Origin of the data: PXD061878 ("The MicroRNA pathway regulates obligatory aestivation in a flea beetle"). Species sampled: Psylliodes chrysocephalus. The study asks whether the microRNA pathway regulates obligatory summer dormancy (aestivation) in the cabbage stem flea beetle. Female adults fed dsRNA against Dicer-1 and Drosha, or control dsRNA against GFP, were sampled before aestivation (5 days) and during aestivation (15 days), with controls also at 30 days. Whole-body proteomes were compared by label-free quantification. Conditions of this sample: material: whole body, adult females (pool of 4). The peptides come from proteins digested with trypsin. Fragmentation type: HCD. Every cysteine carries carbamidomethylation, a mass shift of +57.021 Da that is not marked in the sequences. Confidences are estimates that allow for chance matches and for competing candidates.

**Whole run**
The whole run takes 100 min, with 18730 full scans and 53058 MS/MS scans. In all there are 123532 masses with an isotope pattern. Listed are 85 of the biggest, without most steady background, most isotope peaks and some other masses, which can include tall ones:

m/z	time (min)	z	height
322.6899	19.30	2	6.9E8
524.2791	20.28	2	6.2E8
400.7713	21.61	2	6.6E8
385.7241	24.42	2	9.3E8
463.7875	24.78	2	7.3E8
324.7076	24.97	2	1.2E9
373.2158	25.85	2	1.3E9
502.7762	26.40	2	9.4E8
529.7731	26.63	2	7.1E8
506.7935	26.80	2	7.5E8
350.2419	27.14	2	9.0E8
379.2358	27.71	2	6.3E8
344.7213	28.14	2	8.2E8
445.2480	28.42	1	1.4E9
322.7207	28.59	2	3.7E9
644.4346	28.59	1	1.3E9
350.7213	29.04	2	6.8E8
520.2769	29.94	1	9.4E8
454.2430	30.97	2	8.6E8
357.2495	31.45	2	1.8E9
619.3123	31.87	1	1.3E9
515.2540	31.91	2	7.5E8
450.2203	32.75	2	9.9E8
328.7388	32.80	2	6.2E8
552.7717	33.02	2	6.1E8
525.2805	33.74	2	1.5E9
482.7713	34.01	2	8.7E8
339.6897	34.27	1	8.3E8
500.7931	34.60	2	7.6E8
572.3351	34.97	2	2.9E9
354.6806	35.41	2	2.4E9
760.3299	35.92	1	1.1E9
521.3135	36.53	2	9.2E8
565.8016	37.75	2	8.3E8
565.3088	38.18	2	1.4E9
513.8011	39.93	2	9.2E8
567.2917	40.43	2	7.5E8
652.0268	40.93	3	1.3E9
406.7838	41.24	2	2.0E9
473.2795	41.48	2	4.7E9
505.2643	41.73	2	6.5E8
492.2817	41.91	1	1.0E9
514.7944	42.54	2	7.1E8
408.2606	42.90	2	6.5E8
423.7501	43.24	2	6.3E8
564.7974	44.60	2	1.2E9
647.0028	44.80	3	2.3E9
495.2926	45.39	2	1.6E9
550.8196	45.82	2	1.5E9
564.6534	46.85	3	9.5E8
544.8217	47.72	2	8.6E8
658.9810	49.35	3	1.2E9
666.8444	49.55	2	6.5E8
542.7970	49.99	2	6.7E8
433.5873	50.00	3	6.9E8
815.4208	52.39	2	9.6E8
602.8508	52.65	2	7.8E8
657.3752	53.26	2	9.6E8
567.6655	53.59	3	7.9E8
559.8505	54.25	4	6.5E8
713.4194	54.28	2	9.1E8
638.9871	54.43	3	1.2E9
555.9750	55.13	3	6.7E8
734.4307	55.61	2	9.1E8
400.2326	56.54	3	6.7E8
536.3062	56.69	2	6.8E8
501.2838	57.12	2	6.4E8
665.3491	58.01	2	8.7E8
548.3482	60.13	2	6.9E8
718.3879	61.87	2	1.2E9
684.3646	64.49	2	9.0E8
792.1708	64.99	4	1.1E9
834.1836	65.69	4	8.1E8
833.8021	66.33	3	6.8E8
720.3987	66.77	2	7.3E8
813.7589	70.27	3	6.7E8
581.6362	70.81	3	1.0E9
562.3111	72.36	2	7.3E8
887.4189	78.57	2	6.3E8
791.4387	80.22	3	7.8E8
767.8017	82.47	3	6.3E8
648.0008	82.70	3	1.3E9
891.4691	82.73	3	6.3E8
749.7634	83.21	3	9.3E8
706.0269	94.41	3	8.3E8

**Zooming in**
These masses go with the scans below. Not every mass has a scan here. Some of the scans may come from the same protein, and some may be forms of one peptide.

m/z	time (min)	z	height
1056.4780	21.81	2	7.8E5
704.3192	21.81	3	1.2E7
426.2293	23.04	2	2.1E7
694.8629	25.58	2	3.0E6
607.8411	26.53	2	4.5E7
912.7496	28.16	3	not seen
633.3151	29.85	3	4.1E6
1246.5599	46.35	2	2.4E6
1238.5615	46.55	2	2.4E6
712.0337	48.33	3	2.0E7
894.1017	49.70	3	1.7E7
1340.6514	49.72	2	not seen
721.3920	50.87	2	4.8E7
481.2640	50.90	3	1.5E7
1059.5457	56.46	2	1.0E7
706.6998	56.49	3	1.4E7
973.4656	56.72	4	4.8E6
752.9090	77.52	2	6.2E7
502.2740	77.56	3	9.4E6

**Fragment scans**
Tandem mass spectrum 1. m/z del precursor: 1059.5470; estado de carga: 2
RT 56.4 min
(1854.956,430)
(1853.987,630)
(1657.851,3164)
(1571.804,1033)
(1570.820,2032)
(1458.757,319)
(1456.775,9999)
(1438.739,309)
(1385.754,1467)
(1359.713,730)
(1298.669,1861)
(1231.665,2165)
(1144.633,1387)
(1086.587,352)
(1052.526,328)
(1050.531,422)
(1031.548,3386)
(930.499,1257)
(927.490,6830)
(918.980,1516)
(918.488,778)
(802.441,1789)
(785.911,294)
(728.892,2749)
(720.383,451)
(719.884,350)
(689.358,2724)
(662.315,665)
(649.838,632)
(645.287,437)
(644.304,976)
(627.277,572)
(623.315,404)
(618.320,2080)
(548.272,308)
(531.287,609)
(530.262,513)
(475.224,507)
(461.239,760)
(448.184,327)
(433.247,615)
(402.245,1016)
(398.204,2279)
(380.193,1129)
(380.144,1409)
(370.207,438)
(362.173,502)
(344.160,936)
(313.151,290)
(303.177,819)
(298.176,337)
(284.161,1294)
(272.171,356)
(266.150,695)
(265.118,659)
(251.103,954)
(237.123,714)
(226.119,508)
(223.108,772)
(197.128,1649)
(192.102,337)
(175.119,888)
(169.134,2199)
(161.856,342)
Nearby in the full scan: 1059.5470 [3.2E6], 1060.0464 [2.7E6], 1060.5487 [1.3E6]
Assigned peaks:
ion	m/z
internal-PV-CO	169.134
y1	175.119
internal-PV	197.128
internal-PQ	226.119
a2	237.123
b2	265.118
internal-PVS-H2O	266.150
internal-PVS	284.161
internal-TPV	298.176
y2	303.177
internal-PQS	313.151
b3-H2O	344.160
b3	362.173
internal-PVSN	398.204
y3	402.245
a4	433.247
b4	461.239
b5-H2O	530.262
y4	531.287
b5	548.272
y5	618.320
internal-PVSNPQ	623.315
b6-H2O	644.304
b6-NH3	645.287
b6	662.315
y6	689.358
y13-H2O^2	719.884
y13-NH3^2	720.383
y13^2	728.892
y14^2	785.911
y7	802.441
y17-H2O^2	918.488
y17-NH3^2	918.980
y17^2	927.490
y8	930.499
y9	1031.548
p-H2O^2	1050.531
y10	1144.633
y11	1231.665
y12	1359.713
y13	1456.775
y14	1570.820
y15	1657.851
y17	1853.987
Peptide matches:
#1 YTPVSNPQSLTQLASEVQR (prob. 99%)
From: Uncharacterized protein (PSYICH_LOCUS3281, A0A9P0CEZ3)

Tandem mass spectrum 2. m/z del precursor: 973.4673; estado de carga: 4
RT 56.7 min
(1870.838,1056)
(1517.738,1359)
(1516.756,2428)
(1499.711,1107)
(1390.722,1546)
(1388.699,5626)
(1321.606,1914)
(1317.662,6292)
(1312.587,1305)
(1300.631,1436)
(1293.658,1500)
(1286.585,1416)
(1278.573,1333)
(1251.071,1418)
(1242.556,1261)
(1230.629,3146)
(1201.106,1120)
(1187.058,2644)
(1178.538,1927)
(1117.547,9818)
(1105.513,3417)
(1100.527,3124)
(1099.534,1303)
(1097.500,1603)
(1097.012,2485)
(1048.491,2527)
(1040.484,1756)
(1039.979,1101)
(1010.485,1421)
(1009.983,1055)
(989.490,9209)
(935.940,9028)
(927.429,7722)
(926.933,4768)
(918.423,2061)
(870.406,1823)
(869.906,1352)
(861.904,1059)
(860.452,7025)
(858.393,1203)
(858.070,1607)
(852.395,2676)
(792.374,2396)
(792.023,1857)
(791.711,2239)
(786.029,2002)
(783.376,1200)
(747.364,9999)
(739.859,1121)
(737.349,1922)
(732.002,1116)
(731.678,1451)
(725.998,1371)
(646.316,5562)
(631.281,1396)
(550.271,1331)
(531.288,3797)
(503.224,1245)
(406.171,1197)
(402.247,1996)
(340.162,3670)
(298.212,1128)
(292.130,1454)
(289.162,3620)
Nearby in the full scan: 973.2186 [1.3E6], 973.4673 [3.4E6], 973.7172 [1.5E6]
Assigned peaks:
ion	m/z
y2	289.162
internal-YQ	292.130
internal-LAL	298.212
internal-NPQ	340.162
y3	402.247
internal-QNY	406.171
internal-PQNY	503.224
y4	531.288
y9-H2O^2	550.271
internal-PQNYQ	631.281
y5	646.316
b21^3	737.349
b14-NH3^2	739.859
y6	747.364
b15-NH3^2	783.376
b22^3	791.711
b24^3	858.070
y7	860.452
b17-H2O^2	869.906
b17-NH3^2	870.406
b18-H2O^2	926.933
b18-NH3^2	927.429
b18^2	935.940
y8	989.490
y17^2	1009.983
b28^3	1010.485
b20-NH3^2	1039.979
b20-NH3^2 13C	1040.484
b20^2	1048.491
b21-NH3^2	1097.012
y9-H2O	1099.534
y9-NH3	1100.527
b21^2	1105.513
y9	1117.547
y32^3	1178.538
b22^2	1187.058
y10	1230.629
b23-NH3^2	1242.556
b23^2	1251.071
b24^2	1286.585
y11-NH3	1300.631
y11	1317.662
b25-NH3^2	1321.606
y12	1388.699
y13-NH3	1499.711
y13	1516.756
b18	1870.838
Peptide matches:
#1 QLNLALHSGHSSSYSSSNPQNYQASLQELTDELNR at M+2 (prob. 90%)
From: Uncharacterized protein (PSYICH_LOCUS3281, A0A9P0CEZ3)

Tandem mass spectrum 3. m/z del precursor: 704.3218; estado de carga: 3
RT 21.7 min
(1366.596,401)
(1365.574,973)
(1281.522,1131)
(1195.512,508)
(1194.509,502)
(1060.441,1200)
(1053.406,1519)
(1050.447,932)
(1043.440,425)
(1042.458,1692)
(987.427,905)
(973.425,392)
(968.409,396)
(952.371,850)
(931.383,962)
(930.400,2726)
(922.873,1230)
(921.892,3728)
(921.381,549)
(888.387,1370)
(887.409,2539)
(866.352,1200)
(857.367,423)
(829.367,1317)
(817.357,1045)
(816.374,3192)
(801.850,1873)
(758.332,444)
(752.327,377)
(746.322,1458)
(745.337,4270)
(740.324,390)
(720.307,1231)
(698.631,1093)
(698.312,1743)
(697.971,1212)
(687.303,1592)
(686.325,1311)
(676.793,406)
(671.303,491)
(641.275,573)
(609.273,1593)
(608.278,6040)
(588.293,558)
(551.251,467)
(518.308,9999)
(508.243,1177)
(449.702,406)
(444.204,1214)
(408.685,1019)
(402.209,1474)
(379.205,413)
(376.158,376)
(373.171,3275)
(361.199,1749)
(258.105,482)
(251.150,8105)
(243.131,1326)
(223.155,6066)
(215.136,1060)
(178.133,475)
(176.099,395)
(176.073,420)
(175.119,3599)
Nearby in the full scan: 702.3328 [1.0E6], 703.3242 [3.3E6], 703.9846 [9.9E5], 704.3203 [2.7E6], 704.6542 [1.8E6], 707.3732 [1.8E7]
Assigned peaks:
ion	m/z
y1	175.119
a2	223.155
b2	251.150
internal-QE	258.105
b3-H2O	361.199
y6^2	373.171
b3	379.205
y7^2	408.685
y8^2	444.204
b8-H2O^2	449.702
b4	508.243
y4	551.251
y5	608.278
y12^2	641.275
b5	671.303
y13^2	676.793
p-H2O^3	697.971
p-NH3^3	698.312
y14^2	720.307
b6-H2O	740.324
y6	745.337
b6	758.332
y15^2	801.850
y7	816.374
b7	829.367
y16-H2O^2	857.367
y16^2	866.352
y8	887.409
y17-H2O^2	921.381
y17-NH3^2	921.892
y17^2	930.400
b18^2	968.409
b9	973.425
b10-H2O	1042.458
b10-NH3	1043.440
y9	1050.447
b10	1060.441
y11	1194.509
y11 13C	1195.512
b13	1365.574
Peptide matches:
#1 HLQEYSASGSYAAHGNFDR at M+1 (prob. 99%)
From: Uncharacterized protein (PSYICH_LOCUS3281, A0A9P0CEZ3)

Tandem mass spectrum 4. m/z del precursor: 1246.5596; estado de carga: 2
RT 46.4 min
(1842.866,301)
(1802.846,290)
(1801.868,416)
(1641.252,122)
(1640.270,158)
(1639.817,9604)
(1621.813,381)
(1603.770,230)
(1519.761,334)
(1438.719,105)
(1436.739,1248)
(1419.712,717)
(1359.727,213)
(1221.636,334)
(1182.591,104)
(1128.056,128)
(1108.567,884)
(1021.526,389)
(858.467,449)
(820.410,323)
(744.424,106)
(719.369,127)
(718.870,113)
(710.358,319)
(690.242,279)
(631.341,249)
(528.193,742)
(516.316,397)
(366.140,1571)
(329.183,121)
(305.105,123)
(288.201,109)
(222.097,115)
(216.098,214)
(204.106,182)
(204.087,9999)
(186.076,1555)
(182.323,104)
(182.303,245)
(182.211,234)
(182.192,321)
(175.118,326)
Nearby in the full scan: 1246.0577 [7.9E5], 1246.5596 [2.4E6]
Assigned peaks:
ion	m/z
y1	175.118
HexNAc-H2O	186.076
HexNAc	204.087
b2	216.098
y2	288.201
b3	329.183
HexHexNAc	366.140
y4	516.316
Hex2HexNAc	528.193
y5	631.341
Y0^2	718.870
Y0^2 13C	719.369
y6	744.424
Y1^2	820.410
y7	858.467
y8	1021.526
y9	1108.567
y10	1221.636
Y0	1436.739
Y1	1639.817
Y2	1842.866
Peptide matches:
#1 TN[+1054.3700]ISYNLDEVIR at M+1 (prob. 90%)
From: Uncharacterized protein (PSYICH_LOCUS3281, A0A9P0CEZ3)

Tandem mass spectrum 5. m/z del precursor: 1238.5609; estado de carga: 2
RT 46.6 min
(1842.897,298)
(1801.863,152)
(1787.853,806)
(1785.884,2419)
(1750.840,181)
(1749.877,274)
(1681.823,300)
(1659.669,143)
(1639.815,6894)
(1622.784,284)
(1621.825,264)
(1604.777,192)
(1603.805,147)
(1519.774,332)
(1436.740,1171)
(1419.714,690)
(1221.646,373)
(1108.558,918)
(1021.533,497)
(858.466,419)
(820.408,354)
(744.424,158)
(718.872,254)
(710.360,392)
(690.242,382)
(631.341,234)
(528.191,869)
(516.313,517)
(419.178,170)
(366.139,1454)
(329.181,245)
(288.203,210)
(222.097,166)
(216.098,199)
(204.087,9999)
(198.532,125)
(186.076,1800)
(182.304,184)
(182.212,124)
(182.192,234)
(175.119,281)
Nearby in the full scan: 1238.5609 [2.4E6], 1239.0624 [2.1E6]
Assigned peaks:
ion	m/z
y1	175.119
HexNAc-H2O	186.076
HexNAc	204.087
b2	216.098
y2	288.203
b3	329.181
HexHexNAc	366.139
y4	516.313
Hex2HexNAc	528.191
y5	631.341
Y0^2	718.872
y6	744.424
Y1^2	820.408
y7	858.466
y8	1021.533
y9	1108.558
y10	1221.646
Y0	1436.740
Y1	1639.815
Y1+Fuc	1785.884
Y2	1842.897
Peptide matches:
#1 TN[+1038.3751]ISYNLDEVIR at M+1 (prob. 90%)
From: Uncharacterized protein (PSYICH_LOCUS3281, A0A9P0CEZ3)

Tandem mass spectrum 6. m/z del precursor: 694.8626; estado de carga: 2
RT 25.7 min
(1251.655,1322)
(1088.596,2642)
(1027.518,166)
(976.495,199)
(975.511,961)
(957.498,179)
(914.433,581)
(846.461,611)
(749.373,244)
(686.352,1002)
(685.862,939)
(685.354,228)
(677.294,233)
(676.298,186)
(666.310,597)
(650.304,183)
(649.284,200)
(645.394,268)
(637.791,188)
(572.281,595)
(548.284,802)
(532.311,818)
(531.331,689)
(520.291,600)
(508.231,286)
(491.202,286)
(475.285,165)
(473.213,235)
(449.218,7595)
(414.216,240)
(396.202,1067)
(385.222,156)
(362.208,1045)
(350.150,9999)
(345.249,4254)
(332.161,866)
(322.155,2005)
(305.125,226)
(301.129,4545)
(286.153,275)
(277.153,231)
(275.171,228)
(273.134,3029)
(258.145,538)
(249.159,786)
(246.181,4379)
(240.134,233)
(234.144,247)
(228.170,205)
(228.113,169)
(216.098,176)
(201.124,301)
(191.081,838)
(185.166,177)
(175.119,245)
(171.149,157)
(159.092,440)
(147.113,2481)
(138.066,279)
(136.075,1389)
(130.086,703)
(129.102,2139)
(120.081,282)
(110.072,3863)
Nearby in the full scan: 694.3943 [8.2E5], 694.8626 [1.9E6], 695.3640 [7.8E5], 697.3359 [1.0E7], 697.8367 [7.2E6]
Assigned peaks:
ion	m/z
immonium H	110.072
y1-H2O	129.102
y1-NH3	130.086
immonium Y	136.075
y1	147.113
internal-LS	201.124
internal-SQ	216.098
internal-YL-CO	249.159
y2-NH3	258.145
a2	273.134
y2	275.171
internal-YL	277.153
b2	301.129
y3	362.208
b3-H2O	396.202
b3	414.216
y4	475.285
y5	532.311
y6	645.394
p-H2O^2	685.862
p-NH3^2	686.352
y8	846.461
b8	914.433
y9-H2O	957.498
y9	975.511
b9	1027.518
y10	1088.596
y11	1251.655
Peptide matches:
#1 HYLESNLGLSQK (prob. 99%)
From: Uncharacterized protein (PSYICH_LOCUS3281, A0A9P0CEZ3)

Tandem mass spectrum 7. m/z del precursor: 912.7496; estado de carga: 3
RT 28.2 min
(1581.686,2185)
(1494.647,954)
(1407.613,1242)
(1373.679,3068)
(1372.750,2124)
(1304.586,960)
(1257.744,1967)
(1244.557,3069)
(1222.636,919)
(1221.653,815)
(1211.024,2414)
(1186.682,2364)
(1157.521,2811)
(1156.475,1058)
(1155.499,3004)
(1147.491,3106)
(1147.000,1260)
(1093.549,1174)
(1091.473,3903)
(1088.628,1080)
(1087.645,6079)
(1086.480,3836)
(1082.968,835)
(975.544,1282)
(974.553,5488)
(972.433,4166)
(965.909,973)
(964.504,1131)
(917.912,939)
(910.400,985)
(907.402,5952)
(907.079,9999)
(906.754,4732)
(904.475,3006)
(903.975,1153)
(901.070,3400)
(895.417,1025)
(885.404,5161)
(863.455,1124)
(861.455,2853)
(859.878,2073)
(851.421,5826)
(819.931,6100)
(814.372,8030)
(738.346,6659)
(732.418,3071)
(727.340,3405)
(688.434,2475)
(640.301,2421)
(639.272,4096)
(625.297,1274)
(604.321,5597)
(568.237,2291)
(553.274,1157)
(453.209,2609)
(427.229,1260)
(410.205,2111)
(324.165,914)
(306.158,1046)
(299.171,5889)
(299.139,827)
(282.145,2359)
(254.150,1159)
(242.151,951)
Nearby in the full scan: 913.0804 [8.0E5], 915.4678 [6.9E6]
Assigned peaks:
ion	m/z
internal-LQ	242.151
b3-NH3	282.145
b3	299.171
b4-NH3	410.205
b4	427.229
y5	553.274
b6-NH3	625.297
y6	640.301
y7	727.340
y8	814.372
y17^2	859.878
y9	885.404
p-H2O^3	906.754
p-NH3^3	907.079
y18^2	910.400
b17-NH3^2	917.912
y19-NH3^2	965.909
y10	972.433
y21-NH3^2	1082.968
y11	1086.480
y21^2	1091.473
y22-NH3^2	1147.000
y22^2	1155.499
y12	1157.521
y23-NH3^2	1211.024
y13	1244.557
y25^2	1304.586
y14	1407.613
y15	1494.647
y16	1581.686
Peptide matches:
#1 QGLQQSFQTHSSYSANSASSSSGSFR (prob. 99%)
From: Uncharacterized protein (PSYICH_LOCUS3281, A0A9P0CEZ3)
Likely co-fragmented peptide: VSHEDAVILEKPQFGR, 2+, precursor 912.98. Ions: b3 324.165, b4 453.209, b5 568.237, y5 604.321, b6 639.272, y6 732.418, b7 738.346, b8 851.421, y7 861.455, b9 964.504, b10 1093.549, b11 1221.653, y12 1372.750

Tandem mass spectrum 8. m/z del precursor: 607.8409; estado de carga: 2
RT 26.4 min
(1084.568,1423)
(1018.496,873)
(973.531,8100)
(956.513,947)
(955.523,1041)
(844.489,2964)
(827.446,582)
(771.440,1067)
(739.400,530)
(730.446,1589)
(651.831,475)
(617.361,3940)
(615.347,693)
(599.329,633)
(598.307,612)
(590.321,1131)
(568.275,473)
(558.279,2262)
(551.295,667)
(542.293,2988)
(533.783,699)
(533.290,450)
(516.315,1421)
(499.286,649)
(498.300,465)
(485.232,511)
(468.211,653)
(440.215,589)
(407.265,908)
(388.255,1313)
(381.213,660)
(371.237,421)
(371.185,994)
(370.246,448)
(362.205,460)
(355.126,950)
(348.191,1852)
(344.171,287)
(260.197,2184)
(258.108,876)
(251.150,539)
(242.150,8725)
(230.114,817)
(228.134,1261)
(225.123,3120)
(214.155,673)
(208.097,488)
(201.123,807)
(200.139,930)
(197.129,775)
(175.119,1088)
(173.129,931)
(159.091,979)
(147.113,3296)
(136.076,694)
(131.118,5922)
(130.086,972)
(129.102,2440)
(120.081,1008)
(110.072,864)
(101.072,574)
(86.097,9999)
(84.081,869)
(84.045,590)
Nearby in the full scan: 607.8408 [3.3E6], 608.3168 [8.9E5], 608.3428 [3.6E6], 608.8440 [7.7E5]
Assigned peaks:
ion	m/z
immonium E-H2O	84.045
immonium K-NH3	84.081
immonium L/I	86.097
immonium Q	101.072
y1-H2O	129.102
y1-NH3	130.086
y1	147.113
internal-NL-CO	200.139
a2	214.155
b2-NH3	225.123
internal-NL	228.134
internal-TQ	230.114
b2	242.150
internal-QE	258.108
y2	260.197
y3-H2O	370.246
y3	388.255
b4-NH3	468.211
b4	485.232
y4-H2O	498.300
y4-NH3	499.286
y4	516.315
y9-H2O^2	542.293
y9^2	551.295
p-NH3^2	599.329
y5	617.361
y6	730.446
y7	844.489
y8-H2O	955.523
y8-NH3	956.513
y8	973.531
y9-NH3	1084.568
Peptide matches:
#1 LQENLTQQLK (prob. 99%)
From: Uncharacterized protein (PSYICH_LOCUS3281, A0A9P0CEZ3)

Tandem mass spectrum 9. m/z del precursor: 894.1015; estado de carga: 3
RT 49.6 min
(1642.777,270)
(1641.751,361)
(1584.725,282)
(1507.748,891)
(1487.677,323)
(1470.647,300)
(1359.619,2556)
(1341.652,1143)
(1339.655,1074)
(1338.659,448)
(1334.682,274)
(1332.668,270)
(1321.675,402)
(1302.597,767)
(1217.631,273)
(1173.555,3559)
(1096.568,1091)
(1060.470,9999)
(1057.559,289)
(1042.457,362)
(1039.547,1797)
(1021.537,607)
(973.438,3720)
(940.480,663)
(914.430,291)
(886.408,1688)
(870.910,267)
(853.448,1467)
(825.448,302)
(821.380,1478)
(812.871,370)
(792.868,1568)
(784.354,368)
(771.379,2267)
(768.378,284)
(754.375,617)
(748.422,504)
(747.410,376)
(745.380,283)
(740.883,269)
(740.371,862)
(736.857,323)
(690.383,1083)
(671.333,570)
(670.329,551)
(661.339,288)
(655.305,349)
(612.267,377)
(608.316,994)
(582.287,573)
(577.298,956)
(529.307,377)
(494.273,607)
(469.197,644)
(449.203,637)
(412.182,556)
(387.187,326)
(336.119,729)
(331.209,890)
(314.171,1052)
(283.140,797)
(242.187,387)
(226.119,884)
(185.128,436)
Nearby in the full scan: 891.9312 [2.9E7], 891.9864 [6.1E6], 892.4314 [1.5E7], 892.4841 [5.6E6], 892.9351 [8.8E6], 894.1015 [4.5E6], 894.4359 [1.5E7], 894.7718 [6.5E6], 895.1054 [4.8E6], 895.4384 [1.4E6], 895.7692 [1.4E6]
Assigned peaks:
ion	m/z
internal-PQ	226.119
b2	242.187
internal-GPQ	283.140
y3	331.209
internal-DGY	336.119
internal-GEIS	387.187
internal-PQGE	412.182
internal-DGYL	449.203
y4	494.273
b5	577.298
y5	608.316
b12^2	661.339
b6	690.383
b14^2	754.375
y6	771.379
y14-NH3^2	784.354
y14^2	792.868
y15-NH3^2	812.871
y15^2	821.380
a7	825.448
b7	853.448
y16^2	870.910
y7	886.408
y17^2	914.430
b8	940.480
y8	973.438
b9-H2O	1021.537
b9	1039.547
y9-H2O	1042.457
y9	1060.470
b10	1096.568
y10	1173.555
y11	1302.597
b12	1321.675
y12	1359.619
y13-NH3	1470.647
y13	1487.677
b14	1507.748
y14	1584.725
y15	1641.751
Peptide matches:
#1 LKDGYLYSVGPQGEISSDYNYGVR (prob. 99%)
From: Uncharacterized protein (PSYICH_LOCUS3281, A0A9P0CEZ3)

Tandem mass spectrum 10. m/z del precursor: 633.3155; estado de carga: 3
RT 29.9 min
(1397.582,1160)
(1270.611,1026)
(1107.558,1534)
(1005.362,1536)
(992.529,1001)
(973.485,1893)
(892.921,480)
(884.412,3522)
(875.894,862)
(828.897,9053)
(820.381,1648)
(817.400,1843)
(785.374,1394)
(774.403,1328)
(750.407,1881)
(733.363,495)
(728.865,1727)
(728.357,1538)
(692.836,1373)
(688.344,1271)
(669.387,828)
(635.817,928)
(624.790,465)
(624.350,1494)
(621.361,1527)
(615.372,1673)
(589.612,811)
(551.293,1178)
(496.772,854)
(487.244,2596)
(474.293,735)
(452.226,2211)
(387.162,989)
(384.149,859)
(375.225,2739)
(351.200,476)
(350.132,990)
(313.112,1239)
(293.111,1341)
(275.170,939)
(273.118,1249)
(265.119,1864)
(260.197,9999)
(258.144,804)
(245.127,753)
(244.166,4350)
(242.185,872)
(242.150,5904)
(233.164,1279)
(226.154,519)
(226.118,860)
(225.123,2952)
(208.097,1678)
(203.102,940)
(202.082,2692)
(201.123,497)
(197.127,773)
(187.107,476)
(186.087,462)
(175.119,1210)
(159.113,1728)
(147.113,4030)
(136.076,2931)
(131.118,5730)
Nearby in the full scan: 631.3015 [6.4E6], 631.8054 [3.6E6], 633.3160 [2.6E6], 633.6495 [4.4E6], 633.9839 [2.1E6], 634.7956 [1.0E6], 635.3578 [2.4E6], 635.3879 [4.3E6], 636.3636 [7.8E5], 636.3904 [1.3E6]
Assigned peaks:
ion	m/z
immonium Y	136.076
y1	147.113
internal-NA	186.087
internal-SN	202.082
b2-NH3	225.123
b2	242.150
y2-H2O	242.185
internal-KE	258.144
y2	260.197
internal-SNA	273.118
y3	375.225
internal-SNAN	387.162
y4	474.293
y8^2	496.772
y5	621.361
y10^2	635.817
y11^2	692.836
y12^2	728.357
y12^2 13C	728.865
y6-NH3	733.363
y6	750.407
y13^2	785.374
y14-NH3^2	820.381
y14^2	828.897
y15-NH3^2	884.412
y15^2	892.921
y8	992.529
y9	1107.558
y10	1270.611
Peptide matches:
#1 LQSNANYDNKEFVDLK (prob. 99%)
From: Uncharacterized protein (PSYICH_LOCUS3281, A0A9P0CEZ3)

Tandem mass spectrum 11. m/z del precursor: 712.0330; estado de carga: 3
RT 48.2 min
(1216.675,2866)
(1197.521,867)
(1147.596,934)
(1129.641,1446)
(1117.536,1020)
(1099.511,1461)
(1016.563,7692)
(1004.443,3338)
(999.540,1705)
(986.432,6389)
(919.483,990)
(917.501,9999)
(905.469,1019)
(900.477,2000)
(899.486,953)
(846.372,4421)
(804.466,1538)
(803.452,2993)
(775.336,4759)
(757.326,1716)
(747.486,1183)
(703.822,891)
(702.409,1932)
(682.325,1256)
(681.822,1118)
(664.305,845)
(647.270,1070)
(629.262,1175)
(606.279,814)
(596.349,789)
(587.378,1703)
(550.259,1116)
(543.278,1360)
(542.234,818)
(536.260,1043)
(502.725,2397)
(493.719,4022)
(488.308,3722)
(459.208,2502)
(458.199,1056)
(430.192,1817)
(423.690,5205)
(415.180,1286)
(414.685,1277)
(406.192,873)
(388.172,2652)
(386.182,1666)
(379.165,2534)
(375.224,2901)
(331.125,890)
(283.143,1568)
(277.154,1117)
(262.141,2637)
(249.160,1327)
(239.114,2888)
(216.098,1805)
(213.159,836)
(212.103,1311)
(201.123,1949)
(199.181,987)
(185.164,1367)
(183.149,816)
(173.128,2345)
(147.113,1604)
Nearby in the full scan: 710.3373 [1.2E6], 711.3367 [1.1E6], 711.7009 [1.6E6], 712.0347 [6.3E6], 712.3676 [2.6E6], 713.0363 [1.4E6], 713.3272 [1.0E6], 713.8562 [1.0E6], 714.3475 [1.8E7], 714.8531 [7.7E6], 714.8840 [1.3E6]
Assigned peaks:
ion	m/z
y1	147.113
internal-SL-CO	173.128
internal-LV-CO	185.164
internal-SL	201.123
internal-LV	213.159
internal-SQ	216.098
b2	239.114
y2	262.141
internal-NTD	331.125
y3	375.224
b7-H2O^2	379.165
b3	386.182
b7^2	388.172
b8-H2O^2	414.685
b8-NH3^2	415.180
b8^2	423.690
internal-VNTD	430.192
b9^2	459.208
y4	488.308
b10-H2O^2	493.719
b10^2	502.725
b5-H2O	542.234
b11-H2O^2	550.259
y5	587.378
b6-H2O	629.262
y6	702.409
b7-H2O	757.326
b7	775.336
y7	803.452
b8	846.372
y8-H2O	899.486
y8	917.501
b10-H2O	986.432
y9-NH3	999.540
b10	1004.443
y9	1016.563
b11-H2O	1099.511
b11	1117.536
y10	1129.641
y11	1216.675
Peptide matches:
#1 THFSSSQAASLVNTDVLLDK at M+1 (prob. 99%)
From: Uncharacterized protein (PSYICH_LOCUS3281, A0A9P0CEZ3)

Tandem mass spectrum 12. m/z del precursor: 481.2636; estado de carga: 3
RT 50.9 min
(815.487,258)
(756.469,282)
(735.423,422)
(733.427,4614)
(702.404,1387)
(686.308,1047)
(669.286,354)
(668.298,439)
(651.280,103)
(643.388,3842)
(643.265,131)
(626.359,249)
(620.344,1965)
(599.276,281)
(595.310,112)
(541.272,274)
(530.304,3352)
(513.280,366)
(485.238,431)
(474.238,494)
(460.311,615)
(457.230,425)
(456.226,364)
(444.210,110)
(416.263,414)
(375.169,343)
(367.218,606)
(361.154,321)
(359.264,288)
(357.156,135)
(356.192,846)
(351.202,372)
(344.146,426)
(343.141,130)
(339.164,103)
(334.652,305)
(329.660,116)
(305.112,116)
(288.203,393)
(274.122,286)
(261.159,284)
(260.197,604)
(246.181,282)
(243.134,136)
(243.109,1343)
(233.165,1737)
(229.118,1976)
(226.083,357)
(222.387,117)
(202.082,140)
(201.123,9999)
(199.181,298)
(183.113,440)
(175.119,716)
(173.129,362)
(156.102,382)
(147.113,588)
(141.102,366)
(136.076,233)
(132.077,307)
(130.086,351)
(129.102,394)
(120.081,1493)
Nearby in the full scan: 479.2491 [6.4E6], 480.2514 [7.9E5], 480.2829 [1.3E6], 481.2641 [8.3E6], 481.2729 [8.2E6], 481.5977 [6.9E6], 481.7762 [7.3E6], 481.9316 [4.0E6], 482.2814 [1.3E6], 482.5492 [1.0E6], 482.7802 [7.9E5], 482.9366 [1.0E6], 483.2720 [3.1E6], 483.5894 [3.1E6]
Assigned peaks:
ion	m/z
y1	175.119
b2-NH3	226.083
b2	243.109
y2	288.203
b3-NH3	339.164
b3	356.192
y3	416.263
internal-LENS	444.210
b4	485.238
y4-NH3	513.280
y4	530.304
b5	599.276
y5-NH3	626.359
y5	643.388
b6-H2O	668.298
b6-NH3	669.286
b6	686.308
y6	756.469
Peptide matches:
#1 NQLENSLLNQLR (prob. 99%)
From: Uncharacterized protein (PSYICH_LOCUS3281, A0A9P0CEZ3)

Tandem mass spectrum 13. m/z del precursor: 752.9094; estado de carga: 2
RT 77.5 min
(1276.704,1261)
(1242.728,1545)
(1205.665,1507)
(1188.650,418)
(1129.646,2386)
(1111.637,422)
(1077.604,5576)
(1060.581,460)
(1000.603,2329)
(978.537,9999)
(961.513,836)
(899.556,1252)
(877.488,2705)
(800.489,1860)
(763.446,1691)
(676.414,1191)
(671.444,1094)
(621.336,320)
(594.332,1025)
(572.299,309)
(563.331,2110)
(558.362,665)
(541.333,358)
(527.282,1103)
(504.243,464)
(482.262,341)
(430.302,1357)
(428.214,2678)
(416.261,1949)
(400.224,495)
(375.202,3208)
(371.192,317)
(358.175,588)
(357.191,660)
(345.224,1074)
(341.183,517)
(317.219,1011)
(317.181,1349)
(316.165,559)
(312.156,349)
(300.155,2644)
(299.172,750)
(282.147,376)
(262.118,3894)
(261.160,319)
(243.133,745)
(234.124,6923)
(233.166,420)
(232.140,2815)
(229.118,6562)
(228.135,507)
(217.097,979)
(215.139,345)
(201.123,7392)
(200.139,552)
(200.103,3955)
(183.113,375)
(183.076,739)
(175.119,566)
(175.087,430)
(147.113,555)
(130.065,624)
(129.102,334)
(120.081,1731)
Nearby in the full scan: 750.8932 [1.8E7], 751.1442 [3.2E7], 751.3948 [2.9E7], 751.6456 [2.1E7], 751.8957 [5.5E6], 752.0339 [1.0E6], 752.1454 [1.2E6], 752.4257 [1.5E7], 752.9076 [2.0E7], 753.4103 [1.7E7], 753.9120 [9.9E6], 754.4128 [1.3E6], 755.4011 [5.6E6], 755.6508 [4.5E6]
Assigned peaks:
ion	m/z
immonium F	120.081
y1	175.119
internal-AQ	200.103
internal-QV-CO	200.139
a2	201.123
internal-QV	228.135
b2	229.118
y2	232.140
internal-LF-CO	233.166
internal-LF	261.160
b3-H2O	282.147
internal-AQV	299.172
b3	300.155
y3	345.224
y4	416.261
b4	428.214
b5	527.282
y5	563.331
y11-H2O^2	594.332
y6	676.414
y7	763.446
y8	877.488
y9-NH3	961.513
y9	978.537
y10-NH3	1060.581
y10	1077.604
y11	1205.665
y12	1276.704
Peptide matches:
#1 DIAQVTNSLFALGR (prob. 75%)

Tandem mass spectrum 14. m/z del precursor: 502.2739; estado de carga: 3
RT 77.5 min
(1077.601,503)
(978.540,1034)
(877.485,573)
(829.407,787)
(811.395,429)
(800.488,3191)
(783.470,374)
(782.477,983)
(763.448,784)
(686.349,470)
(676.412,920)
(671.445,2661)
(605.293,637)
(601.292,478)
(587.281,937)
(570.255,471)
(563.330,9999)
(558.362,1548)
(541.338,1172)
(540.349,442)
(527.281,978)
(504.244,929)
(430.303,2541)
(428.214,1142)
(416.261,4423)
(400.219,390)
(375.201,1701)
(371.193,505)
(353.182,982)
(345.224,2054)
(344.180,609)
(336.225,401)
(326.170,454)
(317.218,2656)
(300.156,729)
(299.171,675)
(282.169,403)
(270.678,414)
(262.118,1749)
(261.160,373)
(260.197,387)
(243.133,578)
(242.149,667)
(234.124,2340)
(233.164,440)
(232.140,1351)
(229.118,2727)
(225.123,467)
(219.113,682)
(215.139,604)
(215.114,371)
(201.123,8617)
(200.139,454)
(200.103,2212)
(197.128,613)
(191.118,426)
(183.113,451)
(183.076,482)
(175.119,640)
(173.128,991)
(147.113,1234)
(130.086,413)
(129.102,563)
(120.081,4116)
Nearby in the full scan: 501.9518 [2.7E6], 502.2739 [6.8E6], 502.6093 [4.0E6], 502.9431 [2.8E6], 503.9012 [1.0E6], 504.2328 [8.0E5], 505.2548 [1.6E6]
Assigned peaks:
ion	m/z
immonium F	120.081
y1	175.119
internal-FA-CO	191.118
internal-AQ	200.103
a2	201.123
y2-NH3	215.114
internal-FA	219.113
b2	229.118
y2	232.140
internal-LF-CO	233.164
internal-ALG	242.149
internal-LF	261.160
y5^2	282.169
internal-AQV	299.171
b3	300.156
y3	345.224
a4	400.219
y4	416.261
b4	428.214
b5	527.281
y5	563.330
y6	676.412
y7	763.448
b8-H2O	811.395
b8	829.407
y8	877.485
y9	978.540
y10	1077.601
Peptide matches:
#1 DIAQVTNSLFALGR (prob. 75%)

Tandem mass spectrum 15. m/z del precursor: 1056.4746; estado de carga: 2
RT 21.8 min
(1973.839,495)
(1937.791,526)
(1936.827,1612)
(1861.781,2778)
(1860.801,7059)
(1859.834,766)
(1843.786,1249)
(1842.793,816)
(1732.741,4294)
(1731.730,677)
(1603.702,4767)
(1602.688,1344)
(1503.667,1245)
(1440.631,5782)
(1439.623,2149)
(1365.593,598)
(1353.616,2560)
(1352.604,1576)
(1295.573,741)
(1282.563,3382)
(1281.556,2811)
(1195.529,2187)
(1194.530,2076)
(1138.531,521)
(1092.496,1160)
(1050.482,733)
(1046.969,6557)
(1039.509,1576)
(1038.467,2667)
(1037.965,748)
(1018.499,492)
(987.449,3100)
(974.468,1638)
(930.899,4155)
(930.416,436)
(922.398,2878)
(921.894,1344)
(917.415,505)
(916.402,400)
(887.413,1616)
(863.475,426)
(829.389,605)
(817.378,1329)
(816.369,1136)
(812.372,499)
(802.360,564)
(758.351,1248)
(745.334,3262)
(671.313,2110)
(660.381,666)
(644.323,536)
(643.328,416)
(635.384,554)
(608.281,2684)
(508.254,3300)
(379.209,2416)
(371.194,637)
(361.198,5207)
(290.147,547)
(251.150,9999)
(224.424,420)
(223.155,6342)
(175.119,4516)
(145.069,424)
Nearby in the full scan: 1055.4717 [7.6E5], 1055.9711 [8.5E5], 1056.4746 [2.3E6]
Assigned peaks:
ion	m/z
y1	175.119
a2	223.155
b2	251.150
y2	290.147
b3-H2O	361.198
internal-LQE	371.194
b3	379.209
b4	508.254
y5	608.281
b5	671.313
y6	745.334
b6	758.351
b7-NH3	812.372
y7	816.369
y7 13C	817.378
b7	829.389
y8	887.413
b8	916.402
y17-NH3^2	921.894
y17-NH3^2 13C	922.398
y17^2	930.416
p-NH3^2	1046.969
y9	1050.482
y11	1194.530
y11 13C	1195.529
y12	1281.556
y12 13C	1282.563
y13	1352.604
y13 13C	1353.616
b13	1365.593
y14	1439.623
y14 13C	1440.631
y15	1602.688
y15 13C	1603.702
y16	1731.730
y16 13C	1732.741
y17-NH3	1842.793
y17-NH3 13C	1843.786
Peptide matches:
#1 HLQEYSASGSYAAHGNFDR at M+2 (prob. 99%)
From: Uncharacterized protein (PSYICH_LOCUS3281, A0A9P0CEZ3)

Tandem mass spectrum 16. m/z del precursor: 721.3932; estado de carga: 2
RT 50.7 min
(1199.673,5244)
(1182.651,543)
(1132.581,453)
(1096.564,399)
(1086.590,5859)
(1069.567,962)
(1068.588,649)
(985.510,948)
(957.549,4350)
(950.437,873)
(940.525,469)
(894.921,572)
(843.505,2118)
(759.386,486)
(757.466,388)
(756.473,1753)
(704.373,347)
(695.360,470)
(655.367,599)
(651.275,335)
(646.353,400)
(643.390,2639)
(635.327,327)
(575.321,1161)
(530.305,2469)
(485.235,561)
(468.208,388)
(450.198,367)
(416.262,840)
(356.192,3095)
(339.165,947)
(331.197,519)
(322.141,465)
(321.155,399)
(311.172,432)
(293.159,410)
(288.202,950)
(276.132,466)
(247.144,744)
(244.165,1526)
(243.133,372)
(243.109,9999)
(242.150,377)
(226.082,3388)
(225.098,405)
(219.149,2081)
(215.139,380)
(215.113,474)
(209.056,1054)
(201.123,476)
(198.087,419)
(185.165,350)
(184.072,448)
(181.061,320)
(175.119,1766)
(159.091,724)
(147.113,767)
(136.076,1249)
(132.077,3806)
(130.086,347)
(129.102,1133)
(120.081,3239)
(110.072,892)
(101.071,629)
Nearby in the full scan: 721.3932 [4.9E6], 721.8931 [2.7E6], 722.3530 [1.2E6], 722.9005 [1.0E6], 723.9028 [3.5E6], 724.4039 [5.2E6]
Same neutral mass as scan 12, at another charge and at about the same time. Recurring here: scan 12's b3, b4, y1, y2, y3, y4, y5 and y6.
Assigned peaks:
ion	m/z
immonium Q	101.071
y1	175.119
internal-SL	201.123
a2	215.113
internal-LE-CO	215.139
b2-H2O	225.098
b2-NH3	226.082
internal-QL	242.150
b2	243.109
internal-LE	243.133
y2	288.202
b3-NH3	339.165
b3	356.192
y3	416.262
b4-NH3	468.208
b4	485.235
y4	530.305
y5	643.390
y11-H2O^2	655.367
y6	756.473
y7	843.505
y8-NH3	940.525
y8	957.549
y9-H2O	1068.588
y9-NH3	1069.567
y9	1086.590
y10-NH3	1182.651
y10	1199.673
Peptide matches:
#1 NQLENSLLNQLR (prob. 99%)
From: Uncharacterized protein (PSYICH_LOCUS3281, A0A9P0CEZ3)

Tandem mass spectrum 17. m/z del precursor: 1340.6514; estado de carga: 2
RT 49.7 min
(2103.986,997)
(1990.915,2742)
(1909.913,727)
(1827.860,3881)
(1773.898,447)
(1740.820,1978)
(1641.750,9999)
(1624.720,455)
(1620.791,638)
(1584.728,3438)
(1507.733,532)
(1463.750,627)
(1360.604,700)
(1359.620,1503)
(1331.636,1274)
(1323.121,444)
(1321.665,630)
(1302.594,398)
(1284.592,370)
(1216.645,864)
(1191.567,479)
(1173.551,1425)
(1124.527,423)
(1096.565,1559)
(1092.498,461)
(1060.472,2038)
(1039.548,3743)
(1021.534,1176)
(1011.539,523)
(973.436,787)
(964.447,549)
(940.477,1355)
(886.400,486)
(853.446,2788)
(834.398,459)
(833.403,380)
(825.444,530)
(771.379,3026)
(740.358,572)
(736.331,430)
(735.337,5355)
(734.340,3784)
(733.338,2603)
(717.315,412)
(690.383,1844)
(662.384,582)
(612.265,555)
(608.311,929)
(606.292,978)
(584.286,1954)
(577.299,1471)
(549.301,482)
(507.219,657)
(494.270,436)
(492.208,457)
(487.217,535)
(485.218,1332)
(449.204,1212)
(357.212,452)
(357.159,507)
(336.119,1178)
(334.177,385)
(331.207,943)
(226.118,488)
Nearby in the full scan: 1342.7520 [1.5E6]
The same neutral mass as scan 9, in a different charge state and at about the same time. Shared peaks include that scan's y7, y8, y9, y10, y11, y12, y14 and y15.
Assigned peaks:
ion	m/z
internal-PQ	226.118
y3	331.207
internal-GYL	334.177
internal-DGY	336.119
b3	357.212
internal-DGYL	449.204
y4	494.270
a5	549.301
b5	577.299
y5	608.311
a6	662.384
b6	690.383
y13-H2O^2	735.337
y6	771.379
a7	825.444
b7	853.446
y7	886.400
b8	940.477
y8	973.436
b9-H2O	1021.534
b9	1039.548
y9	1060.472
b10	1096.565
y10	1173.551
y11-H2O	1284.592
y11	1302.594
b12	1321.665
p-H2O^2	1331.636
y12	1359.620
b14	1507.733
y14	1584.728
y15-NH3	1624.720
y15	1641.750
y16	1740.820
y17	1827.860
b18	1909.913
y18	1990.915
y19	2103.986
Peptide matches:
#1 LKDGYLYSVGPQGEISSDYNYGVR (prob. 99%)
From: Uncharacterized protein (PSYICH_LOCUS3281, A0A9P0CEZ3)

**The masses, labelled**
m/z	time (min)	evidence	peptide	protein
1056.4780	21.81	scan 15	HLQEYSASGSYAAHGNFDR at M+2	Uncharacterized protein (A0A9P0CEZ3)
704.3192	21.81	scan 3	HLQEYSASGSYAAHGNFDR at M+1	Uncharacterized protein (A0A9P0CEZ3)
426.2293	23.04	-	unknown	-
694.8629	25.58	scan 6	HYLESNLGLSQK	Uncharacterized protein (A0A9P0CEZ3)
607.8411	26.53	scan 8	LQENLTQQLK	Uncharacterized protein (A0A9P0CEZ3)
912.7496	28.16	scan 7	QGLQQSFQTHSSYSANSASSSSGSFR	Uncharacterized protein (A0A9P0CEZ3)
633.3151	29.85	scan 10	LQSNANYDNKEFVDLK	Uncharacterized protein (A0A9P0CEZ3)
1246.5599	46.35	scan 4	TN[+1054.3700]ISYNLDEVIR at M+1	Uncharacterized protein (A0A9P0CEZ3)
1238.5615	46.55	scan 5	TN[+1038.3751]ISYNLDEVIR at M+1	Uncharacterized protein (A0A9P0CEZ3)
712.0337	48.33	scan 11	THFSSSQAASLVNTDVLLDK at M+1	Uncharacterized protein (A0A9P0CEZ3)
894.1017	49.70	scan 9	LKDGYLYSVGPQGEISSDYNYGVR	Uncharacterized protein (A0A9P0CEZ3)
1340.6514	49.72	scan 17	LKDGYLYSVGPQGEISSDYNYGVR	Uncharacterized protein (A0A9P0CEZ3)
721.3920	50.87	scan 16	NQLENSLLNQLR	Uncharacterized protein (A0A9P0CEZ3)
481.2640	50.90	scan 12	NQLENSLLNQLR	Uncharacterized protein (A0A9P0CEZ3)
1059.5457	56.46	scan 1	YTPVSNPQSLTQLASEVQR	Uncharacterized protein (A0A9P0CEZ3)
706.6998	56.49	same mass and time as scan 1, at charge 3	YTPVSNPQSLTQLASEVQR	Uncharacterized protein (A0A9P0CEZ3)
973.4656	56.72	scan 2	QLNLALHSGHSSSYSSSNPQNYQASLQELTDELNR at M+2	Uncharacterized protein (A0A9P0CEZ3)
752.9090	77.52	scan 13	DIAQVTNSLFALGR (uncertain)	-
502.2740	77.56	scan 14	DIAQVTNSLFALGR (uncertain)	-

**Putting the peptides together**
- Scans 1, 2, 3, 4, 5, 6, 7, 8, 9, 10, 11, 12, 15, 16 and 17: 11 peptides of Uncharacterized protein (PSYICH_LOCUS3281, A0A9P0CEZ3). These scans cover residues 16-43, 118-136, 152-171, 178-189, 197-220, 306-340, 345-363, 373-408 and 1439-1450 of its 1857 residues.